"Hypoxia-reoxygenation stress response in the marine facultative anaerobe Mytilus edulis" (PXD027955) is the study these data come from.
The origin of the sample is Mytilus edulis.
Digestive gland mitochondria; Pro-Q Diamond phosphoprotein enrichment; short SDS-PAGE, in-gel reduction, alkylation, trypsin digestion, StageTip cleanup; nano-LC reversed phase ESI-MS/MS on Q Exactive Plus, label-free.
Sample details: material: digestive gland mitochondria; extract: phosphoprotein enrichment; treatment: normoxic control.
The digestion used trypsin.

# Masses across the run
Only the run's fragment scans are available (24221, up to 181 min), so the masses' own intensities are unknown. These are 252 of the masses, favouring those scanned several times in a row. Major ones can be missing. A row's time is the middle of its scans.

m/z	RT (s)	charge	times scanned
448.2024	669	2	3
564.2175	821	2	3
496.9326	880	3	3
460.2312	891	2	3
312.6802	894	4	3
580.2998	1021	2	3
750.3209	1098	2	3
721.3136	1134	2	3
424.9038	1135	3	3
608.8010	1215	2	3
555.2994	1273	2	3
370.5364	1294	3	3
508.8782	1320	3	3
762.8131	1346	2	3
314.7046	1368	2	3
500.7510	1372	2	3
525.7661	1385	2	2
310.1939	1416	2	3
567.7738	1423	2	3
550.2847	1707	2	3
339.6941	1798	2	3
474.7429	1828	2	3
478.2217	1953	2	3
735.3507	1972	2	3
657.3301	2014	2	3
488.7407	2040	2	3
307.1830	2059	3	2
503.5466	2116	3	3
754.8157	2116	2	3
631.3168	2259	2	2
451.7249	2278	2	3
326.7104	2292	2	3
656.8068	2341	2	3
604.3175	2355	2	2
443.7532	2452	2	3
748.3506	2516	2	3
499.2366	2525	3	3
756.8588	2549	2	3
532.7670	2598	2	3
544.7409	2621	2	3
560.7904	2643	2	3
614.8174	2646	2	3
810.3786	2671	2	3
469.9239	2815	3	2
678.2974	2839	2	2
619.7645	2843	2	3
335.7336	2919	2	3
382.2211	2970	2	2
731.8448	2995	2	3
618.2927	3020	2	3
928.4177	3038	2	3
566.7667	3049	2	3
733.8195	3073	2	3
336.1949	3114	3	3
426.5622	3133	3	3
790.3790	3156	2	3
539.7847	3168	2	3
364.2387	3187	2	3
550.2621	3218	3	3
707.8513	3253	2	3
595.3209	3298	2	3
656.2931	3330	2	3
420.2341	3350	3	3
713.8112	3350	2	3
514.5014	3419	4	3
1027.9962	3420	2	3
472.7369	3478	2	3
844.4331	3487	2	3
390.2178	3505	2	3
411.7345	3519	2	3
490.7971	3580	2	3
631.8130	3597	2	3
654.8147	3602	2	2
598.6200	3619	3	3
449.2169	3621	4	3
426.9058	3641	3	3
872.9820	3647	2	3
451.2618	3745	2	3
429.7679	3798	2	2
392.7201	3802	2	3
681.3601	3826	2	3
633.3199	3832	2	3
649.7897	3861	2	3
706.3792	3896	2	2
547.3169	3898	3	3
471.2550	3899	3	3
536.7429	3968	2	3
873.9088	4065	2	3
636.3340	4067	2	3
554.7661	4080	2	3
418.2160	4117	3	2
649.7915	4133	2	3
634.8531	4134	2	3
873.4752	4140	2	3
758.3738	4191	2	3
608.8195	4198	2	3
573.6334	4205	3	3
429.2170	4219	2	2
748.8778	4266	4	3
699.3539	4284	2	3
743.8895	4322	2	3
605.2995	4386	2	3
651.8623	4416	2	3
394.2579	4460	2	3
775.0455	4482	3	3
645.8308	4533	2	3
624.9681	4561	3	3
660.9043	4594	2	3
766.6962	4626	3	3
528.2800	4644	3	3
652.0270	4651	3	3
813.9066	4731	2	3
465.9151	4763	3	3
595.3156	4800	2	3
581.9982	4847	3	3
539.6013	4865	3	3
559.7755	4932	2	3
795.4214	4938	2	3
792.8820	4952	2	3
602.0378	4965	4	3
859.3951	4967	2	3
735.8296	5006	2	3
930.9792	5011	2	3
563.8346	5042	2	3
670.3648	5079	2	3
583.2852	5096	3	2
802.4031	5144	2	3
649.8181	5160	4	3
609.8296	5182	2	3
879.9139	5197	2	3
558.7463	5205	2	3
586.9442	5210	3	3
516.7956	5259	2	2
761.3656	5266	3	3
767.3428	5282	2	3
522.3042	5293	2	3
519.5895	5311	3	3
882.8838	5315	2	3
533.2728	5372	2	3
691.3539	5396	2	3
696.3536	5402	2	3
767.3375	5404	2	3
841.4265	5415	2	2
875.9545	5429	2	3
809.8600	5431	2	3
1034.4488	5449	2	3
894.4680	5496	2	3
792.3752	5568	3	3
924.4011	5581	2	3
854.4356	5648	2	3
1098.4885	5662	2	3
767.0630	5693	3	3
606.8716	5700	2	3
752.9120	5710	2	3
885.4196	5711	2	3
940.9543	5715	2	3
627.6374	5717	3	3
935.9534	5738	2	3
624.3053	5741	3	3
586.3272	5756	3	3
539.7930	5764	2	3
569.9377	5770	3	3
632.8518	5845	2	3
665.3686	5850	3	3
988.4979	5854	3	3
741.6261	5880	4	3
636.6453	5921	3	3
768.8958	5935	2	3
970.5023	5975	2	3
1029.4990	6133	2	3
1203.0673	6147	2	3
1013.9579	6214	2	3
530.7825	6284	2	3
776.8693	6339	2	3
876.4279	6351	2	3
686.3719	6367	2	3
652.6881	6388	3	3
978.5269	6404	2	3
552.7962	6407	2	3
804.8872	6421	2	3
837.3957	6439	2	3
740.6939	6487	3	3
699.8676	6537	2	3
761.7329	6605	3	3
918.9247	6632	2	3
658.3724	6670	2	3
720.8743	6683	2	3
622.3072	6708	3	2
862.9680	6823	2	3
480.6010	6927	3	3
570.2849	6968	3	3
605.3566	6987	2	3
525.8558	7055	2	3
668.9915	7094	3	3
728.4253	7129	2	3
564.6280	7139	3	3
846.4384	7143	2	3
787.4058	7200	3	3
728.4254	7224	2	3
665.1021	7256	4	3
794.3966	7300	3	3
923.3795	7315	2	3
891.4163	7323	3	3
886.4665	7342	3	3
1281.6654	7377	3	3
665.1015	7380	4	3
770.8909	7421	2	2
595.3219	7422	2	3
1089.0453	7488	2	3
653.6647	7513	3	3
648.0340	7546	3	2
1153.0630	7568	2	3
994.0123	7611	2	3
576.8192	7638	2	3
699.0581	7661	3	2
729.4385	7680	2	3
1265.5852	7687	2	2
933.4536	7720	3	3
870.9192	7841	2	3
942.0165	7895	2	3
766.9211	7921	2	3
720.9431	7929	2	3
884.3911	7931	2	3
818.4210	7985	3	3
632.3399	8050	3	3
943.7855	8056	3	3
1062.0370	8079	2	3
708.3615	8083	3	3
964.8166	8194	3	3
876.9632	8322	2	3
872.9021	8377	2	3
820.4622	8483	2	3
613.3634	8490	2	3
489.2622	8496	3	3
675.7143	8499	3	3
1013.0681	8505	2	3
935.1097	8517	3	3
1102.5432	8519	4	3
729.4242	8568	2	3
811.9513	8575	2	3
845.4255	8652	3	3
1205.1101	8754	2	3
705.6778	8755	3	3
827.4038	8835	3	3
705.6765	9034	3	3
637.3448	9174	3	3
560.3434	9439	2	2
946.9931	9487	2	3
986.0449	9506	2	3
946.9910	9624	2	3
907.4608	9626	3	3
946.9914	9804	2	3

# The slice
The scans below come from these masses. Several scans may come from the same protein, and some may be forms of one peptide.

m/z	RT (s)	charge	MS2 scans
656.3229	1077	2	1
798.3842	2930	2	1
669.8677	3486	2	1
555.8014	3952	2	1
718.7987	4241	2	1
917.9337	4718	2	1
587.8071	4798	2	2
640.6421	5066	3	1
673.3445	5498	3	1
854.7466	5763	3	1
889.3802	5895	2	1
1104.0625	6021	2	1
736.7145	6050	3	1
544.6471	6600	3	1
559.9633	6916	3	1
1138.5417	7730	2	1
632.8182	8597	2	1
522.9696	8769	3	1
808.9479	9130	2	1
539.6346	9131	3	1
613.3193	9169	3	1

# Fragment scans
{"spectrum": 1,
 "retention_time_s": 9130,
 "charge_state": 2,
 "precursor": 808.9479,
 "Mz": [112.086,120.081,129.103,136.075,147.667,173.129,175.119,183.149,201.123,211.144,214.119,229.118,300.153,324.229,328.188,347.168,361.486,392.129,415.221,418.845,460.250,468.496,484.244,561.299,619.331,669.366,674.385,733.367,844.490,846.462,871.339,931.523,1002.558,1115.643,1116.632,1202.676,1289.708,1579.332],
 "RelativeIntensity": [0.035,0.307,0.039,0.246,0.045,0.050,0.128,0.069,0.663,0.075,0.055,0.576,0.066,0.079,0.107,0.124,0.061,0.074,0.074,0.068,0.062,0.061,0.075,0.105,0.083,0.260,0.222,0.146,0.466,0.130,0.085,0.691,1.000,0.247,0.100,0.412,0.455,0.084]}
Labelled peaks:
112.09: imm R-NH3
175.12: y1
201.12: a2
229.12: b2
328.19: b3
347.17: y3
415.22: b4
460.25: y4
484.24: b5-H2O
561.30: y5
674.39: y6
844.49: y8
931.52: y9
1002.56: y10
1115.64: y11
1202.68: y12
1289.71: y13
Candidate sequences:
- DLVSSLASGLLTIGDR, confident
Source protein: ATP citrate synthase (MEDL_46335, A0A8S3TIU1)

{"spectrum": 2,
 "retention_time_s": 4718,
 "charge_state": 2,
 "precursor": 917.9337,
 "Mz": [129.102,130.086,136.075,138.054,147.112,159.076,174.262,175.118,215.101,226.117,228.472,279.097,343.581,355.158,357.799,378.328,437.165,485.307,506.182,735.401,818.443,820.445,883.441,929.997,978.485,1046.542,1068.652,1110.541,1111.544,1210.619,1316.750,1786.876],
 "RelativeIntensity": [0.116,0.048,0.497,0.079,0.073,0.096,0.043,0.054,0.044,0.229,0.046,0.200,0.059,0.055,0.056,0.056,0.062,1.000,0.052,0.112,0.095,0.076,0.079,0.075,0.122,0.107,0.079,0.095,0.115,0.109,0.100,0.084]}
Labelled peaks:
129.10: y1-H2O
130.09: y1-NH3
136.08: imm Y
147.11: y1
159.08: b2
226.12: internal PQ
279.10: internal YD
437.17: b4
485.31: y4
506.18: b5-H2O
735.40: y6
1046.54: y9-CH4SO
1110.54: y9
1111.54: y9 13C
Candidate sequences:
- SAYDSTVEVM(+15.99)SYPQIK picked at isotope +1, fairly confident
Source protein: ATP citrate synthase (MEDL_46335, A0A8S3TIU1)

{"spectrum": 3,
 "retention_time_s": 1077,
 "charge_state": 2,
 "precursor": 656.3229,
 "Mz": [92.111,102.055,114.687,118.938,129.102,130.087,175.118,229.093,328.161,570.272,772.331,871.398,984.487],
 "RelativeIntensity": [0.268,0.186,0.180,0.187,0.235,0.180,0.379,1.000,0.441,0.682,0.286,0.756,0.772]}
Labelled peaks:
175.12: y1
229.09: b2
328.16: b3
570.27: y5
772.33: y7
871.40: y8
984.49: y9
Candidate sequences:
- NNVIVSDSGNHR, confident
Source protein: TRIM2_3 (MEDL_23027, A0A8S3RL85)

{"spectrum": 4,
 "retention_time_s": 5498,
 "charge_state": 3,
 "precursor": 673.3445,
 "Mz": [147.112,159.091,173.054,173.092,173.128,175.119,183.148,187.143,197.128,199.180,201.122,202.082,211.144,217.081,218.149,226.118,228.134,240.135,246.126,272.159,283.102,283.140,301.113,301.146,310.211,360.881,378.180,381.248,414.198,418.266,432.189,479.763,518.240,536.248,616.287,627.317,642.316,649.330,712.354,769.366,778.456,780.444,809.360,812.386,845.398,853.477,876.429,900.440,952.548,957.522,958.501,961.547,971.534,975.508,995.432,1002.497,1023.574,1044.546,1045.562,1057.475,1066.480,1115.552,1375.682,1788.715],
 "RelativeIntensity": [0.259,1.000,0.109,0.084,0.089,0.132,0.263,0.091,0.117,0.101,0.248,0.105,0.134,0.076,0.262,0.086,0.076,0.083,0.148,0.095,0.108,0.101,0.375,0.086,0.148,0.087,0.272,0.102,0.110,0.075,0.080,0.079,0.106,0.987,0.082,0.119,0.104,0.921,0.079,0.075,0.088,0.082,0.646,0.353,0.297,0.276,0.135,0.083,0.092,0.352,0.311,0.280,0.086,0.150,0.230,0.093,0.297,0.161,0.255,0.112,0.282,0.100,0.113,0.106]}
Labelled peaks:
147.11: y1
159.09: imm W
173.05: b2
183.15: internal PI-CO
201.12: y2-NH3
211.14: internal PI
218.15: y2
272.16: internal IGT
283.10: b3-H2O
301.11: b3
310.21: internal PIV
378.18: y3
381.25: internal PIVA
414.20: b4
432.19: internal C(+57.02)IGT
518.24: y5-H2O
536.25: y5
649.33: y6
809.36: y7
853.48: b8
952.55: b9
995.43: y8
1023.57: b10
1066.48: y9
1375.68: y12
Candidate sequences:
- DGQITKPIVAWC(+57.02)IGTC(+57.02)AK, confident
Source protein: ATP citrate synthase (MEDL_46335, A0A8S3TIU1)

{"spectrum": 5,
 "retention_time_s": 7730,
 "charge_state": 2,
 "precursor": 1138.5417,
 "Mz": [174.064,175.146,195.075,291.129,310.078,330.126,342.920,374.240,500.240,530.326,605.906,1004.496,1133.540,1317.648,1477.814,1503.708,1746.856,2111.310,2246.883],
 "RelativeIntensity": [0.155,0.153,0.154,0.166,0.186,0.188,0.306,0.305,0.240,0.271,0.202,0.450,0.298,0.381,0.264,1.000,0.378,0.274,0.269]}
Labelled peaks:
330.13: b3
374.24: y4
530.33: y6
1004.50: y10
1133.54: y11
1317.65: y13
1503.71: y15
1746.86: y18
Candidate sequences:
- VDDTVSGVGEALEAGC(+57.02)WGVGVAK, fairly confident
Source protein: Phosphonoacetaldehyde hydrolase (MEDL_19683, A0A8S3R7M8)

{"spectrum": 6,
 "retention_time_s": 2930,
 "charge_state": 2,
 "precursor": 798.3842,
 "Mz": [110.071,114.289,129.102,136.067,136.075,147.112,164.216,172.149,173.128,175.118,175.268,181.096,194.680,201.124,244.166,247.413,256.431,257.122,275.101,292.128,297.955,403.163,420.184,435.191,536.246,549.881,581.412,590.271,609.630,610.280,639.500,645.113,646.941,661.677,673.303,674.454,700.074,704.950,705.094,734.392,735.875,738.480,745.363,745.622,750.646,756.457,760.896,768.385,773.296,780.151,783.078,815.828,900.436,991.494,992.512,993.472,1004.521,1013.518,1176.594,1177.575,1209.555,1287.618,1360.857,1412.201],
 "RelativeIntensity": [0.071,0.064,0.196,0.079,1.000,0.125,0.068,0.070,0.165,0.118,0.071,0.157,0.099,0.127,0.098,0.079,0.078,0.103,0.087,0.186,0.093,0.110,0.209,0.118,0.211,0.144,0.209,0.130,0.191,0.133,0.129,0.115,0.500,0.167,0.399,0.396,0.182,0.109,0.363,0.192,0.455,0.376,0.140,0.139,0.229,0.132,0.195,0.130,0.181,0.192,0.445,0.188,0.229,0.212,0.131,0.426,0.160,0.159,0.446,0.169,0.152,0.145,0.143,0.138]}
Labelled peaks:
110.07: imm H
129.10: y1-H2O
136.08: imm Y
147.11: y1
275.10: b2-NH3
292.13: b2
403.16: b3-NH3
420.18: b3
536.25: y4
673.30: y5
768.39: y6-H2O
900.44: y7
1013.52: y8
1176.59: y9
1287.62: y10-NH3
Candidate sequences:
- YQQYLNLHTC(+57.02)QK, confident
Source protein: Tetraspanin (MEDL_15272, A0A8S3R0P9)

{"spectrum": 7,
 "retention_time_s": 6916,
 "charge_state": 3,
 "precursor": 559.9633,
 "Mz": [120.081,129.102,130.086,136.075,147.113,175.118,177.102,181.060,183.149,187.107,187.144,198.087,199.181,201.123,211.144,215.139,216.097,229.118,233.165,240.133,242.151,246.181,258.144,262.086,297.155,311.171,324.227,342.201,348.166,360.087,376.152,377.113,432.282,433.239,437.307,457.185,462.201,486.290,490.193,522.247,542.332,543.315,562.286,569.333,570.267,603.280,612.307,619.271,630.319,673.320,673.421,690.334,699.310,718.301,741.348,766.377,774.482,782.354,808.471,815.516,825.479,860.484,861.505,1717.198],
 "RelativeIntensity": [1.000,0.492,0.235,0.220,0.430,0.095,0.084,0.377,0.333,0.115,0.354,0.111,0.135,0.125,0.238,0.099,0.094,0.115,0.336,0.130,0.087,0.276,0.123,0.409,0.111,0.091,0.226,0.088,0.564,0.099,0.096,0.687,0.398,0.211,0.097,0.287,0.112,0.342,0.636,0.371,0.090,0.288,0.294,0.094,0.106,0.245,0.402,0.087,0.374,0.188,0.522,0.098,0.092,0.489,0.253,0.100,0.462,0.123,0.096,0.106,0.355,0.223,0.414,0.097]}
Labelled peaks:
129.10: y1-H2O
130.09: y1-NH3
147.11: y1
198.09: b2-CH4SO
246.18: y2
262.09: b2
342.20: internal DLL
360.09: b3-NH3
376.15: internal M(+15.99)DL
377.11: b3
432.28: y4
462.20: a4
490.19: b4
542.33: y5-H2O
543.32: y5-NH3
603.28: b5
673.42: y6
718.30: b6
774.48: y7
861.51: y8
Candidate sequences:
- NM(+15.99)DLLDVSTIQSVVK, confident
Source protein: Phosphonoacetaldehyde hydrolase (MEDL_19683, A0A8S3R7M8)

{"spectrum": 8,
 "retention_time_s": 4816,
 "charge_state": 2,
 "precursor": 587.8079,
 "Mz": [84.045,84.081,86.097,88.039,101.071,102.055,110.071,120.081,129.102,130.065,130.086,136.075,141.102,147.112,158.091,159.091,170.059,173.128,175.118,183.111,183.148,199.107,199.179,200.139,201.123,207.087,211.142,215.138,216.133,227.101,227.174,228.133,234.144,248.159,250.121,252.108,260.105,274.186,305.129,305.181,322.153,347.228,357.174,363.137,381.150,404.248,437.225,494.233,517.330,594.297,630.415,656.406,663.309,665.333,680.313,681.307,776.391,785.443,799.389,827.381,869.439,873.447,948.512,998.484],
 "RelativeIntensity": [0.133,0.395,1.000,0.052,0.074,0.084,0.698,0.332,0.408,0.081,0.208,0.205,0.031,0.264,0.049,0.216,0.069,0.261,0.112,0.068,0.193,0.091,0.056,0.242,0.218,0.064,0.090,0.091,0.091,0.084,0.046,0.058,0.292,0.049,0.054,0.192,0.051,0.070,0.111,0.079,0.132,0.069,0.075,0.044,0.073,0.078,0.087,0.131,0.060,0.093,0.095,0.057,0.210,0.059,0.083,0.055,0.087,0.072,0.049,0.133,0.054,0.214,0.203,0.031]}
Labelled peaks:
84.05: imm E-H2O
86.10: imm L/I
102.06: imm E
158.09: y1-NH3
173.13: a2
175.12: y1
183.11: b2-H2O
201.12: b2
274.19: y2
437.23: y7 2+
663.31: y5
776.39: y6
873.45: y7
Candidate sequences:
- SLTPLMEEVR, fairly confident
Source protein: SpeB (MEDL_32704, A0A8S3SEB4)
Likely co-fragmented peptide: HNEIWFISK/2 at m/z 587.31, with y1 147.11, y2 234.14, b2 252.11, y3 347.23, b3 381.15, b4 494.23, b5 680.31, b6 827.38

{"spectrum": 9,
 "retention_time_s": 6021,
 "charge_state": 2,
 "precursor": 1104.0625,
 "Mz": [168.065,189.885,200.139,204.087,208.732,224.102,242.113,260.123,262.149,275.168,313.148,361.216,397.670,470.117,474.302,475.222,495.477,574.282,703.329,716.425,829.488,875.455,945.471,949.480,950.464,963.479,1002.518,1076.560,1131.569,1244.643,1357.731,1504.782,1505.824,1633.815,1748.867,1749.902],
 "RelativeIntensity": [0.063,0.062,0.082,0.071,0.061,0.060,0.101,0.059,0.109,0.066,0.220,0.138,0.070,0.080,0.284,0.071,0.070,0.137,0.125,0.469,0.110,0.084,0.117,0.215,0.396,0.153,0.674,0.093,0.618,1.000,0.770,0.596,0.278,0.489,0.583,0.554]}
Labelled peaks:
200.14: internal AK
242.11: b3-H2O
260.12: b3
262.15: y2
313.15: b4-H2O
361.22: y3
474.30: y4
574.28: b6
703.33: b7
716.43: y6
945.47: b9-H2O
963.48: b9
1002.52: y9
1076.56: b10
1131.57: y10
1244.64: y11
1357.73: y12
1504.78: y13
1633.82: y14
1748.87: y15
Candidate sequences:
- ASTAKDEFLLEGNDIELVSR, confident
Source protein: Large ribosomal subunit protein uL6 (MEDL_39267, A0A8S3T6V3)

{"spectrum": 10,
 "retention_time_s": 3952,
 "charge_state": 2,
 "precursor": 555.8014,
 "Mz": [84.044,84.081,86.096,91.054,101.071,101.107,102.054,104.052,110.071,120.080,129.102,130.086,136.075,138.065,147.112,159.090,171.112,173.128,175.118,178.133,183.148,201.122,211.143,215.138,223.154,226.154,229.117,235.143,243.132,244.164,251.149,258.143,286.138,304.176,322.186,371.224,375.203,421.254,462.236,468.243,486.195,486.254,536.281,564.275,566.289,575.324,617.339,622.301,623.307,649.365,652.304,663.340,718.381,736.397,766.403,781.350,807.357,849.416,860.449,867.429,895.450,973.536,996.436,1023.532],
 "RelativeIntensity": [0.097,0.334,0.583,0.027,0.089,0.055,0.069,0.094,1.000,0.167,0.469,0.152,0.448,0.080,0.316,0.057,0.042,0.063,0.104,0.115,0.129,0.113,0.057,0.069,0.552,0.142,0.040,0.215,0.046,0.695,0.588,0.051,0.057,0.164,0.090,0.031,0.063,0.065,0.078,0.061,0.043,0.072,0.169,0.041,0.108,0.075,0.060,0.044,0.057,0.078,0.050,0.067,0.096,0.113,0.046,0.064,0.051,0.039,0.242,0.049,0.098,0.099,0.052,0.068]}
Labelled peaks:
84.08: imm K-NH3
86.10: imm L/I
101.11: imm K
104.05: imm M
110.07: imm H
129.10: y1-H2O
130.09: y1-NH3
147.11: y1
171.11: internal AV
173.13: internal IS-CO
201.12: internal IS
223.15: a2
226.15: y2-H2O
229.12: internal DI
244.16: y2
251.15: b2
286.14: internal AVD
304.18: b3-H2O
322.19: b3
375.20: y3
421.25: b4
462.24: y4
536.28: b5
575.32: y5
649.37: b6
718.38: b7-H2O
736.40: b7
860.45: y8
867.43: b8
973.54: y9
Candidate sequences:
- HLAVDISMPK, confident
Source protein: Large ribosomal subunit protein uL6 (MEDL_39267, A0A8S3T6V3)

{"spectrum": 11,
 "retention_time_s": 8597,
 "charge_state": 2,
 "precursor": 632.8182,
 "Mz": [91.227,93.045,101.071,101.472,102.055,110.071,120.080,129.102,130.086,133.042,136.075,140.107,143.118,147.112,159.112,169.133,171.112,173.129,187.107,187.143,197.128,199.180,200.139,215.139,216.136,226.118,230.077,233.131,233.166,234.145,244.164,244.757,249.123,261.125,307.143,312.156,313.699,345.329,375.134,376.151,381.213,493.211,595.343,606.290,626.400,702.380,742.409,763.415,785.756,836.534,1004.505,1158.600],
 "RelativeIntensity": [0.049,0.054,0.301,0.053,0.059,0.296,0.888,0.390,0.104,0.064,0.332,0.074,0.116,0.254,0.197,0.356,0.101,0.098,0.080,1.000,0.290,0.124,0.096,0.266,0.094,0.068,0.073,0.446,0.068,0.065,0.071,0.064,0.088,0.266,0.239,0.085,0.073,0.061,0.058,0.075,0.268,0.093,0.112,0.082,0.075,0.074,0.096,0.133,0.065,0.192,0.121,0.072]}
Labelled peaks:
120.08: imm F
129.10: y1-H2O
130.09: y1-NH3
147.11: y1
197.13: b2-CH4SO
216.14: y2-H2O
233.13: a2
234.15: y2
261.13: b2
312.16: b3-CH4SO
376.15: b3
381.21: y3
595.34: y5
606.29: b5-CH4SO
742.41: y6
1004.51: y8
Candidate sequences:
- M(+15.99)LDFFTIFSK, confident
Source protein: SRPR (MEDL_50233, A0A8S3TVZ5)

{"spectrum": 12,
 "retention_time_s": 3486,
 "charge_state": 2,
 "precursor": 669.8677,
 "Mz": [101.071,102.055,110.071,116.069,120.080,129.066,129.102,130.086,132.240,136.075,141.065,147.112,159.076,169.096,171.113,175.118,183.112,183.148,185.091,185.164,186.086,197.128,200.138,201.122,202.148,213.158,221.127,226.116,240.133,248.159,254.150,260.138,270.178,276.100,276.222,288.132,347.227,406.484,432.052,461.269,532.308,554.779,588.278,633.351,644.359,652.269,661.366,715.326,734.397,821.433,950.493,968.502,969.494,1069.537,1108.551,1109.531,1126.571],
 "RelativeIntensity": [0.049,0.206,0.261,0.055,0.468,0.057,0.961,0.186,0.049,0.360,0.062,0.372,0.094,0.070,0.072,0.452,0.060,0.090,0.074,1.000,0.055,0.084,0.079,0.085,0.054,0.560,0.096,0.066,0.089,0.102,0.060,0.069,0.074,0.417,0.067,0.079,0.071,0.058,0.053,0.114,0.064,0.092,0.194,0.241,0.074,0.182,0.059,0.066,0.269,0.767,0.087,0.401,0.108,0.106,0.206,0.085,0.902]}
Labelled peaks:
120.08: imm F
129.10: y1-H2O
130.09: y1-NH3
141.07: internal GT-H2O
147.11: y1
159.08: internal GT
171.11: internal LG
183.11: internal TV-H2O
185.16: a2
186.09: internal AN
201.12: internal TV
213.16: b2
270.18: b3
347.23: y3
461.27: y4
532.31: y5
554.78: y11-H2O 2+
633.35: y6
734.40: y7
821.43: y8
950.49: y9-H2O
968.50: y9
1069.54: y10
1108.55: y11-H2O
1109.53: y11-NH3
1126.57: y11
Candidate sequences:
- VLGTFSTTANTVK, confident
Source protein: SRPR (MEDL_50233, A0A8S3TVZ5)

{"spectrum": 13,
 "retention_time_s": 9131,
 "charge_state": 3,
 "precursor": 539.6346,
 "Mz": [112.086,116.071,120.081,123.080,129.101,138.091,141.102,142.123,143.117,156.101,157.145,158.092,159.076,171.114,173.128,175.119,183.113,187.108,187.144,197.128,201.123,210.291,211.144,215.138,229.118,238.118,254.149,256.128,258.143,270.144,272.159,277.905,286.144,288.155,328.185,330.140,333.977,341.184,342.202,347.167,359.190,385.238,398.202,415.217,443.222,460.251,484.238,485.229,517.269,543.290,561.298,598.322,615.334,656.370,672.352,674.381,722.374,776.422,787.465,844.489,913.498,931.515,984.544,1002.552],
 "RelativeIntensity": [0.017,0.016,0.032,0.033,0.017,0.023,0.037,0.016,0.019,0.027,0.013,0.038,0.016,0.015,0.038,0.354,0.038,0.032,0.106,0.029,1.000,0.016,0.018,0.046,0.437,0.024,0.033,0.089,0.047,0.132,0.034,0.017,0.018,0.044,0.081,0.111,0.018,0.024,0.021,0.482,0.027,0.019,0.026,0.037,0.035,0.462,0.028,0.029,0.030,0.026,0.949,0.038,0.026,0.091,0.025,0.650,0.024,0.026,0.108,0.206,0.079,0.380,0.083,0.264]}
The same neutral mass as scan 1, in a different charge state and at about the same time. Recurring here: that scan's y1, y3, y4, y5, y6, y8, y9 and y10.
Labelled peaks:
112.09: imm R-NH3
143.12: internal GL-CO
158.09: y1-NH3
159.08: internal AS
171.11: internal GL
175.12: y1
187.11: internal VS
187.14: internal LT-CO
197.13: internal LT-H2O
201.12: a2
215.14: internal LT
229.12: b2
254.15: internal SLA-H2O
258.14: internal SGL
270.14: internal SSL-H2O
272.16: internal SLA
288.16: internal SSL
328.19: b3
330.14: y3-NH3
347.17: y3
359.19: internal SSLA
415.22: b4
443.22: y4-NH3
460.25: y4
484.24: b5-H2O
543.29: y5-H2O
561.30: y5
615.33: b6
656.37: y6-H2O
674.38: y6
787.47: y7
844.49: y8
931.52: y9
984.54: y10-H2O
1002.55: y10
Candidate sequences:
- DLVSSLASGLLTIGDR, confident
Source protein: ATP citrate synthase (MEDL_46335, A0A8S3TIU1)

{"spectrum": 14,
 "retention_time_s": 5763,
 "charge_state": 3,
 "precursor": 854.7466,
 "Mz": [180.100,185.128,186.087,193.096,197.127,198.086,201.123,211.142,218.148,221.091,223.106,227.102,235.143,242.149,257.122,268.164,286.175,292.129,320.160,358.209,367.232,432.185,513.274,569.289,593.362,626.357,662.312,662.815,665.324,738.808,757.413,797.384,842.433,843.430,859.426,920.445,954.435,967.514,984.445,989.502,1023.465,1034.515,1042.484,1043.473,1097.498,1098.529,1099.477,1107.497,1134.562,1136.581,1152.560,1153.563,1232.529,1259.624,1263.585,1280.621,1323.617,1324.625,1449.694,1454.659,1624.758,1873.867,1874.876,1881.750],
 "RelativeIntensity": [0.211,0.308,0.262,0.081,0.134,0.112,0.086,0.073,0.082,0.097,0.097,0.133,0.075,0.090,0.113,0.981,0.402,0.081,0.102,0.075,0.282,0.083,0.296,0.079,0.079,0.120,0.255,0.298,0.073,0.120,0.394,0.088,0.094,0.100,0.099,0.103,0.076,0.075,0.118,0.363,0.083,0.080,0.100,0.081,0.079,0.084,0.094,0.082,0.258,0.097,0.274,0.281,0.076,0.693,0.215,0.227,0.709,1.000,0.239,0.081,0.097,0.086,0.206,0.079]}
Labelled peaks:
180.10: y3-NH3 2+
186.09: b2
257.12: b3
292.13: internal AGY
320.16: internal GYV
358.21: y3-H2O
513.27: y4
626.36: y5
842.43: y7
843.43: y7 13C
989.50: y8
1034.52: y17-H2O 2+
1134.56: y9-H2O
1152.56: y9
1153.56: y19 2+
1263.59: y10-NH3
1280.62: y10
1873.87: y15
Candidate sequences:
- NAAGYVISYNTQQYFTDLHQTK, fairly confident
Source protein: Major facilitator superfamily (MFS) profile domain-containing protein (MEDL_5009, A0A8S3Q027)

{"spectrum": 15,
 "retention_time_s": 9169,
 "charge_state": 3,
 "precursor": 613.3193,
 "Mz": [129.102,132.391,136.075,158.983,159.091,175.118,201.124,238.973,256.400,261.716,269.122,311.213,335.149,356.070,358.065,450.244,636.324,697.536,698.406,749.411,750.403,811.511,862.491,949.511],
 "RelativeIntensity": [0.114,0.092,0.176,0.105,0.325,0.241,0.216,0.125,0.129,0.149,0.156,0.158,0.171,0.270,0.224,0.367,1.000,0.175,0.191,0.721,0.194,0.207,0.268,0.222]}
Labelled peaks:
159.09: imm W
175.12: y1
201.12: internal LS
450.24: y3
636.32: y4
749.41: y5
862.49: y6
Candidate sequences:
- EDM(+15.99)GIGGVLSLLWFQR picked at isotope +1, fairly confident
Source protein: ATP citrate synthase (MEDL_46335, A0A8S3TIU1)

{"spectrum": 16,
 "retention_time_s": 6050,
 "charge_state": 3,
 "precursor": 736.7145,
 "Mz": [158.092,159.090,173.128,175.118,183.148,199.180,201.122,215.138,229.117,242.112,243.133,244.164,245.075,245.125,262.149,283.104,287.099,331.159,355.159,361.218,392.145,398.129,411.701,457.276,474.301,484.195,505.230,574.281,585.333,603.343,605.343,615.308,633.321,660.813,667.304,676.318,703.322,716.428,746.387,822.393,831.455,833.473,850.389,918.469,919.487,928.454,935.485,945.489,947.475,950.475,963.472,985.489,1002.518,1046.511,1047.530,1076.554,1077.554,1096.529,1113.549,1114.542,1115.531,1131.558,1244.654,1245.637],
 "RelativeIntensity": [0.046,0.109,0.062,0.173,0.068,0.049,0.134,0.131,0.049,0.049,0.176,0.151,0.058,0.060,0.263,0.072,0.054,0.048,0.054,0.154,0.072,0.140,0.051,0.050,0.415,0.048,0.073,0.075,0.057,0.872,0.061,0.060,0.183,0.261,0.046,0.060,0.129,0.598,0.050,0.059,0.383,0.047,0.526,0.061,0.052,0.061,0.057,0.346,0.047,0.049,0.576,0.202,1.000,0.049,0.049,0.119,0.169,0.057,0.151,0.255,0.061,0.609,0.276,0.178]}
Labelled peaks:
158.09: y1-NH3
175.12: y1
201.12: internal DI-CO
215.14: internal LE-CO
229.12: internal DI
242.11: b3-H2O
243.13: internal LE
245.08: internal DE
245.13: y2-NH3
262.15: y2
287.10: internal GND
331.16: b4
361.22: y3
392.15: internal DEF
457.28: y4-NH3
474.30: y4
505.23: internal DEFL
574.28: b6
585.33: y5-H2O
603.34: y5
703.32: b7
716.43: y6
822.39: a8
831.46: y7
850.39: b8
945.49: y8
963.47: b9
985.49: y9-NH3
1002.52: y9
1076.55: b10
1077.55: b10 13C
1113.55: y10-H2O
1131.56: y10
Candidate sequences:
- ASTAKDEFLLEGNDIELVSR picked at isotope +1, confident
Source protein: Large ribosomal subunit protein uL6 (MEDL_39267, A0A8S3T6V3)

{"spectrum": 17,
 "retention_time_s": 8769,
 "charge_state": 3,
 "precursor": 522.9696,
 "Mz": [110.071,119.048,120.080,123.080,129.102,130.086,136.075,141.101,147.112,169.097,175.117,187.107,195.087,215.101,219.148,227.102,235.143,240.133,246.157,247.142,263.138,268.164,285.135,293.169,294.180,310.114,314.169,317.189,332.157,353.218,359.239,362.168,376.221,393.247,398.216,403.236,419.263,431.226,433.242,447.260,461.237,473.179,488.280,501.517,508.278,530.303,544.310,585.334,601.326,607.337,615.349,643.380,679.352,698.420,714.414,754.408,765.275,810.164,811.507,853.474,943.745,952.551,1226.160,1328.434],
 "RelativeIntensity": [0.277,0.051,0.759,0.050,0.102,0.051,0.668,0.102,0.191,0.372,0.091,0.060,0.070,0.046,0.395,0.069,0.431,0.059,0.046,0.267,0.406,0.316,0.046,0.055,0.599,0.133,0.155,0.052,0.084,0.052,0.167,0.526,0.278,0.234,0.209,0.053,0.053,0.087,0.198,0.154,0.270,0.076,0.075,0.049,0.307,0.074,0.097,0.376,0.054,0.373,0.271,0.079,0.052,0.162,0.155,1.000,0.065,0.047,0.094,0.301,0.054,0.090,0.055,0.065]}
Labelled peaks:
120.08: imm F
129.10: y1-H2O
130.09: y1-NH3
136.08: imm Y
141.10: internal AP-CO
147.11: y1
169.10: internal AP
187.11: internal VD-CO
215.10: internal VD
219.15: internal VF-CO
235.14: a2
240.13: internal APA
247.14: internal VF
263.14: b2
268.16: internal PAV
294.18: y2
314.17: internal VDV
353.22: internal LAPA
362.17: internal FVD
376.22: b3
393.25: y3
419.26: a4
447.26: b4
461.24: internal VFVD
508.28: y4
544.31: b5
607.34: y5
615.35: b6
714.41: b7
754.41: y6
853.47: y7
952.55: y8
Candidate sequences:
- YVLAPAVVFVDVFK, confident
Source protein: Phosphonoacetaldehyde hydrolase (MEDL_19683, A0A8S3R7M8)

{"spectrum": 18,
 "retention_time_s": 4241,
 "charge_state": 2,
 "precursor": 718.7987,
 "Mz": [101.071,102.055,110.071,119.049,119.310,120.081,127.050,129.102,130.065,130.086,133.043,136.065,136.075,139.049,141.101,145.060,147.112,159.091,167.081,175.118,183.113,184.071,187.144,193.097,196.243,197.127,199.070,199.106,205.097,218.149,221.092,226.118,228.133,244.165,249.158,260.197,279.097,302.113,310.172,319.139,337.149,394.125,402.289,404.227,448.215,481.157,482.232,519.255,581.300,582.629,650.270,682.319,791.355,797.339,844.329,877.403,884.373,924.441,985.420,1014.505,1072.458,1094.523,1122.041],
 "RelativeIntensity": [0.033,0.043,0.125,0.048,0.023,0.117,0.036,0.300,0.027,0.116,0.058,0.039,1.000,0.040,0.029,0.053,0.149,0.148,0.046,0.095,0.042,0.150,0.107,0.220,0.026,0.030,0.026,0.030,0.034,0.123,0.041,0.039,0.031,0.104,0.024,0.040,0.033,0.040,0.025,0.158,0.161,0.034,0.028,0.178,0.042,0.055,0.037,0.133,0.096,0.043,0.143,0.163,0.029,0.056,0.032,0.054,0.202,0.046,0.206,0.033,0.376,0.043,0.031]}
Labelled peaks:
127.05: b2-H2O
129.10: y1-H2O
130.09: y1-NH3
136.08: imm Y
145.06: b2
147.11: y1
159.09: imm W
184.07: b3-H2O
193.10: internal GY-CO
218.15: y2
221.09: internal GY
279.10: internal DY
302.11: internal DW
394.13: internal DYD
404.23: y3
481.16: internal SDYD
519.26: y4
682.32: y5
797.34: y6
884.37: y7
985.42: y8
1072.46: y9
Candidate sequences:
- GSGYSTSDYDWAK, confident
Source protein: SpeB (MEDL_32704, A0A8S3SEB4)

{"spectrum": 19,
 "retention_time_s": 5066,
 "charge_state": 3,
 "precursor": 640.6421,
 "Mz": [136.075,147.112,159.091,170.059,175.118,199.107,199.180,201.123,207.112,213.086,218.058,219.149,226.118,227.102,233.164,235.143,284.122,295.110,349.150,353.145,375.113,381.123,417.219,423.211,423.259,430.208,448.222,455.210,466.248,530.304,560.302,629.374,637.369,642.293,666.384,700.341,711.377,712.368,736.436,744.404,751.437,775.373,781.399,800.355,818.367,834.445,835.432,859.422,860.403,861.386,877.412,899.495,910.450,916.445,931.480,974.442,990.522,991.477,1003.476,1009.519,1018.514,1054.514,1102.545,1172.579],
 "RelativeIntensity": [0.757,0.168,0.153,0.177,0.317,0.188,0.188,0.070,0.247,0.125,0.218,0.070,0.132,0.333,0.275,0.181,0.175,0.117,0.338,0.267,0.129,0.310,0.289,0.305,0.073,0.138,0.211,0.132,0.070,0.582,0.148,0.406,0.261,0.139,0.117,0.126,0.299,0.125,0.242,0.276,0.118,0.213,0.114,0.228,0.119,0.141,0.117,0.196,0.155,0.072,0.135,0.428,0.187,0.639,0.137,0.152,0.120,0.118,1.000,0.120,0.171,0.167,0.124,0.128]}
Labelled peaks:
136.08: imm Y
175.12: y1
213.09: internal PD
284.12: internal PDA
349.15: b3
375.11: internal SGDD
417.22: y4
430.21: b4-H2O
448.22: b4
530.30: y5
629.37: y6
642.29: b6-H2O
744.40: y7
800.36: b8-H2O
818.37: b8
859.42: y8
916.45: y9
1003.48: y10
1102.55: y11
Candidate sequences:
- QGYVPDASVSGDDVINGAR, confident
Source protein: Phosphonoacetaldehyde hydrolase (MEDL_19683, A0A8S3R7M8)

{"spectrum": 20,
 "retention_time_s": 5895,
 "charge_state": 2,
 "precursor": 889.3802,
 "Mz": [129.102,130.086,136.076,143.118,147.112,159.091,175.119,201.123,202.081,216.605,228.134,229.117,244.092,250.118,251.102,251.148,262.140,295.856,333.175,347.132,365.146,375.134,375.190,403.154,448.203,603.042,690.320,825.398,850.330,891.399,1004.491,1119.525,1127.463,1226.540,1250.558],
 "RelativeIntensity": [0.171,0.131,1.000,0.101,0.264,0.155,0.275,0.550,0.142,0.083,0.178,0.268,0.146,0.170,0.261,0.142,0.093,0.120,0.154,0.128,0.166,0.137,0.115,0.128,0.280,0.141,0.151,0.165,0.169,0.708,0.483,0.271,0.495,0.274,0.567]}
Labelled peaks:
129.10: y1-H2O
130.09: y1-NH3
136.08: imm Y
147.11: y1
201.12: internal SL
202.08: internal SN
228.13: internal IN
229.12: internal DI
251.10: b2
262.14: y2
333.18: y3
347.13: b3-H2O
365.15: b3
448.20: y4
690.32: y6
891.40: y8
1004.49: y9
1119.53: y10
1250.56: y11
Candidate sequences:
- YSNYMDINSLEDADK, confident
Source protein: Phosphonoacetaldehyde hydrolase (MEDL_19683, A0A8S3R7M8)

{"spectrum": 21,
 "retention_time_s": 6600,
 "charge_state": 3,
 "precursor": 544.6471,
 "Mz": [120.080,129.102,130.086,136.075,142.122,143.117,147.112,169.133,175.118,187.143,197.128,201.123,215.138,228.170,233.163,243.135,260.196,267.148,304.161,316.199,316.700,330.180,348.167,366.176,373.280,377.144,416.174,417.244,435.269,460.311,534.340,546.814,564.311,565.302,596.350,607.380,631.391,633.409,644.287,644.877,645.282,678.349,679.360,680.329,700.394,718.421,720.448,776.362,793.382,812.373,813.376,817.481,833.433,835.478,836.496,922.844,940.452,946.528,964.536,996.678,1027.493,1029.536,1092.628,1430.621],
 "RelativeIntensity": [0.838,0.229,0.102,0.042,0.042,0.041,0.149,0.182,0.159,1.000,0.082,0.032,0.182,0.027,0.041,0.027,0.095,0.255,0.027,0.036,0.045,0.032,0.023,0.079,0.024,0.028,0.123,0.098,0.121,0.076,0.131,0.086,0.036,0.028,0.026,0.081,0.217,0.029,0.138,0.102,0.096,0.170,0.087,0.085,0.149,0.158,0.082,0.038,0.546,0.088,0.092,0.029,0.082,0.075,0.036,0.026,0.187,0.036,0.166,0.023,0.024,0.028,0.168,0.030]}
Labelled peaks:
120.08: imm F
129.10: y1-H2O
130.09: y1-NH3
147.11: y1
187.14: y3 2+
197.13: b2-H2O
201.12: internal SL
215.14: b2
228.17: internal VK
243.14: internal IE
260.20: y2
373.28: y3
460.31: y4
546.81: y9 2+
596.35: y10 2+
607.38: y5
644.88: y11 2+
700.39: y12-H2O 2+
817.48: y7-H2O
946.53: y8-H2O
964.54: y8
1092.63: y9
Candidate sequences:
- TIEPVKEDLFSLIK, confident
Source protein: MAO (MEDL_9310, A0A8S3QDR5)

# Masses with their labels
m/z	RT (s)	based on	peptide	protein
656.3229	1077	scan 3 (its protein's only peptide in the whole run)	NNVIVSDSGNHR	TRIM2_3 (A0A8S3RL85) (rests on one peptide)
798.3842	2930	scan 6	YQQYLNLHTC(+57.02)QK	Tetraspanin (A0A8S3R0P9)
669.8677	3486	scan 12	VLGTFSTTANTVK	SRPR (A0A8S3TVZ5)
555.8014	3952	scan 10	HLAVDISMPK	Large ribosomal subunit protein uL6 (A0A8S3T6V3)
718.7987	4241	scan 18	GSGYSTSDYDWAK	SpeB (A0A8S3SEB4)
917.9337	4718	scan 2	SAYDSTVEVM(+15.99)SYPQIK picked at isotope +1	ATP citrate synthase (A0A8S3TIU1)
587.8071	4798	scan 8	SLTPLMEEVR	SpeB (A0A8S3SEB4)
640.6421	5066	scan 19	QGYVPDASVSGDDVINGAR	Phosphonoacetaldehyde hydrolase (A0A8S3R7M8)
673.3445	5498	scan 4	DGQITKPIVAWC(+57.02)IGTC(+57.02)AK	ATP citrate synthase (A0A8S3TIU1)
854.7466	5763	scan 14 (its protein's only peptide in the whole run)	NAAGYVISYNTQQYFTDLHQTK	Major facilitator superfamily (MFS) profile domain-containing protein (A0A8S3Q027) (rests on one peptide)
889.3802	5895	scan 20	YSNYMDINSLEDADK	Phosphonoacetaldehyde hydrolase (A0A8S3R7M8)
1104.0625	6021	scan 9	ASTAKDEFLLEGNDIELVSR	Large ribosomal subunit protein uL6 (A0A8S3T6V3)
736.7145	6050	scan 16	ASTAKDEFLLEGNDIELVSR picked at isotope +1	Large ribosomal subunit protein uL6 (A0A8S3T6V3)
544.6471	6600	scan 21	TIEPVKEDLFSLIK	MAO (A0A8S3QDR5)
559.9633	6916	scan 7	NM(+15.99)DLLDVSTIQSVVK	Phosphonoacetaldehyde hydrolase (A0A8S3R7M8)
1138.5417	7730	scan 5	VDDTVSGVGEALEAGC(+57.02)WGVGVAK	Phosphonoacetaldehyde hydrolase (A0A8S3R7M8)
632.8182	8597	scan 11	M(+15.99)LDFFTIFSK	SRPR (A0A8S3TVZ5)
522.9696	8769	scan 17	YVLAPAVVFVDVFK	Phosphonoacetaldehyde hydrolase (A0A8S3R7M8)
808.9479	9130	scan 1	DLVSSLASGLLTIGDR	ATP citrate synthase (A0A8S3TIU1)
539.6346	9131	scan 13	DLVSSLASGLLTIGDR	ATP citrate synthase (A0A8S3TIU1)
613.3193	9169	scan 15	EDM(+15.99)GIGGVLSLLWFQR picked at isotope +1	ATP citrate synthase (A0A8S3TIU1)

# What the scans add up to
- Scans 1, 2, 4, 13 and 15: 4 peptides of ATP citrate synthase (MEDL_46335, A0A8S3TIU1). These scans cover residues 653-668, 809-826, 941-956 and 995-1010 of its 1161 residues.
- Scans 5, 7, 17, 19 and 20: 5 peptides of Phosphonoacetaldehyde hydrolase (MEDL_19683, A0A8S3R7M8). These scans cover residues 30-43, 153-171 and 180-232 of its 281 residues.
- Scans 8 and 18: 2 peptides of SpeB (MEDL_32704, A0A8S3SEB4). These scans cover residues 192-204 and 220-229 of its 318 residues.
- Scans 9, 10 and 16: 2 peptides of Large ribosomal subunit protein uL6 (MEDL_39267, A0A8S3T6V3). These scans cover residues 80-89 and 174-193 of its 230 residues.
- Scans 11 and 12: 2 peptides of SRPR (MEDL_50233, A0A8S3TVZ5). These scans cover residues 1-10 and 334-346 of its 596 residues.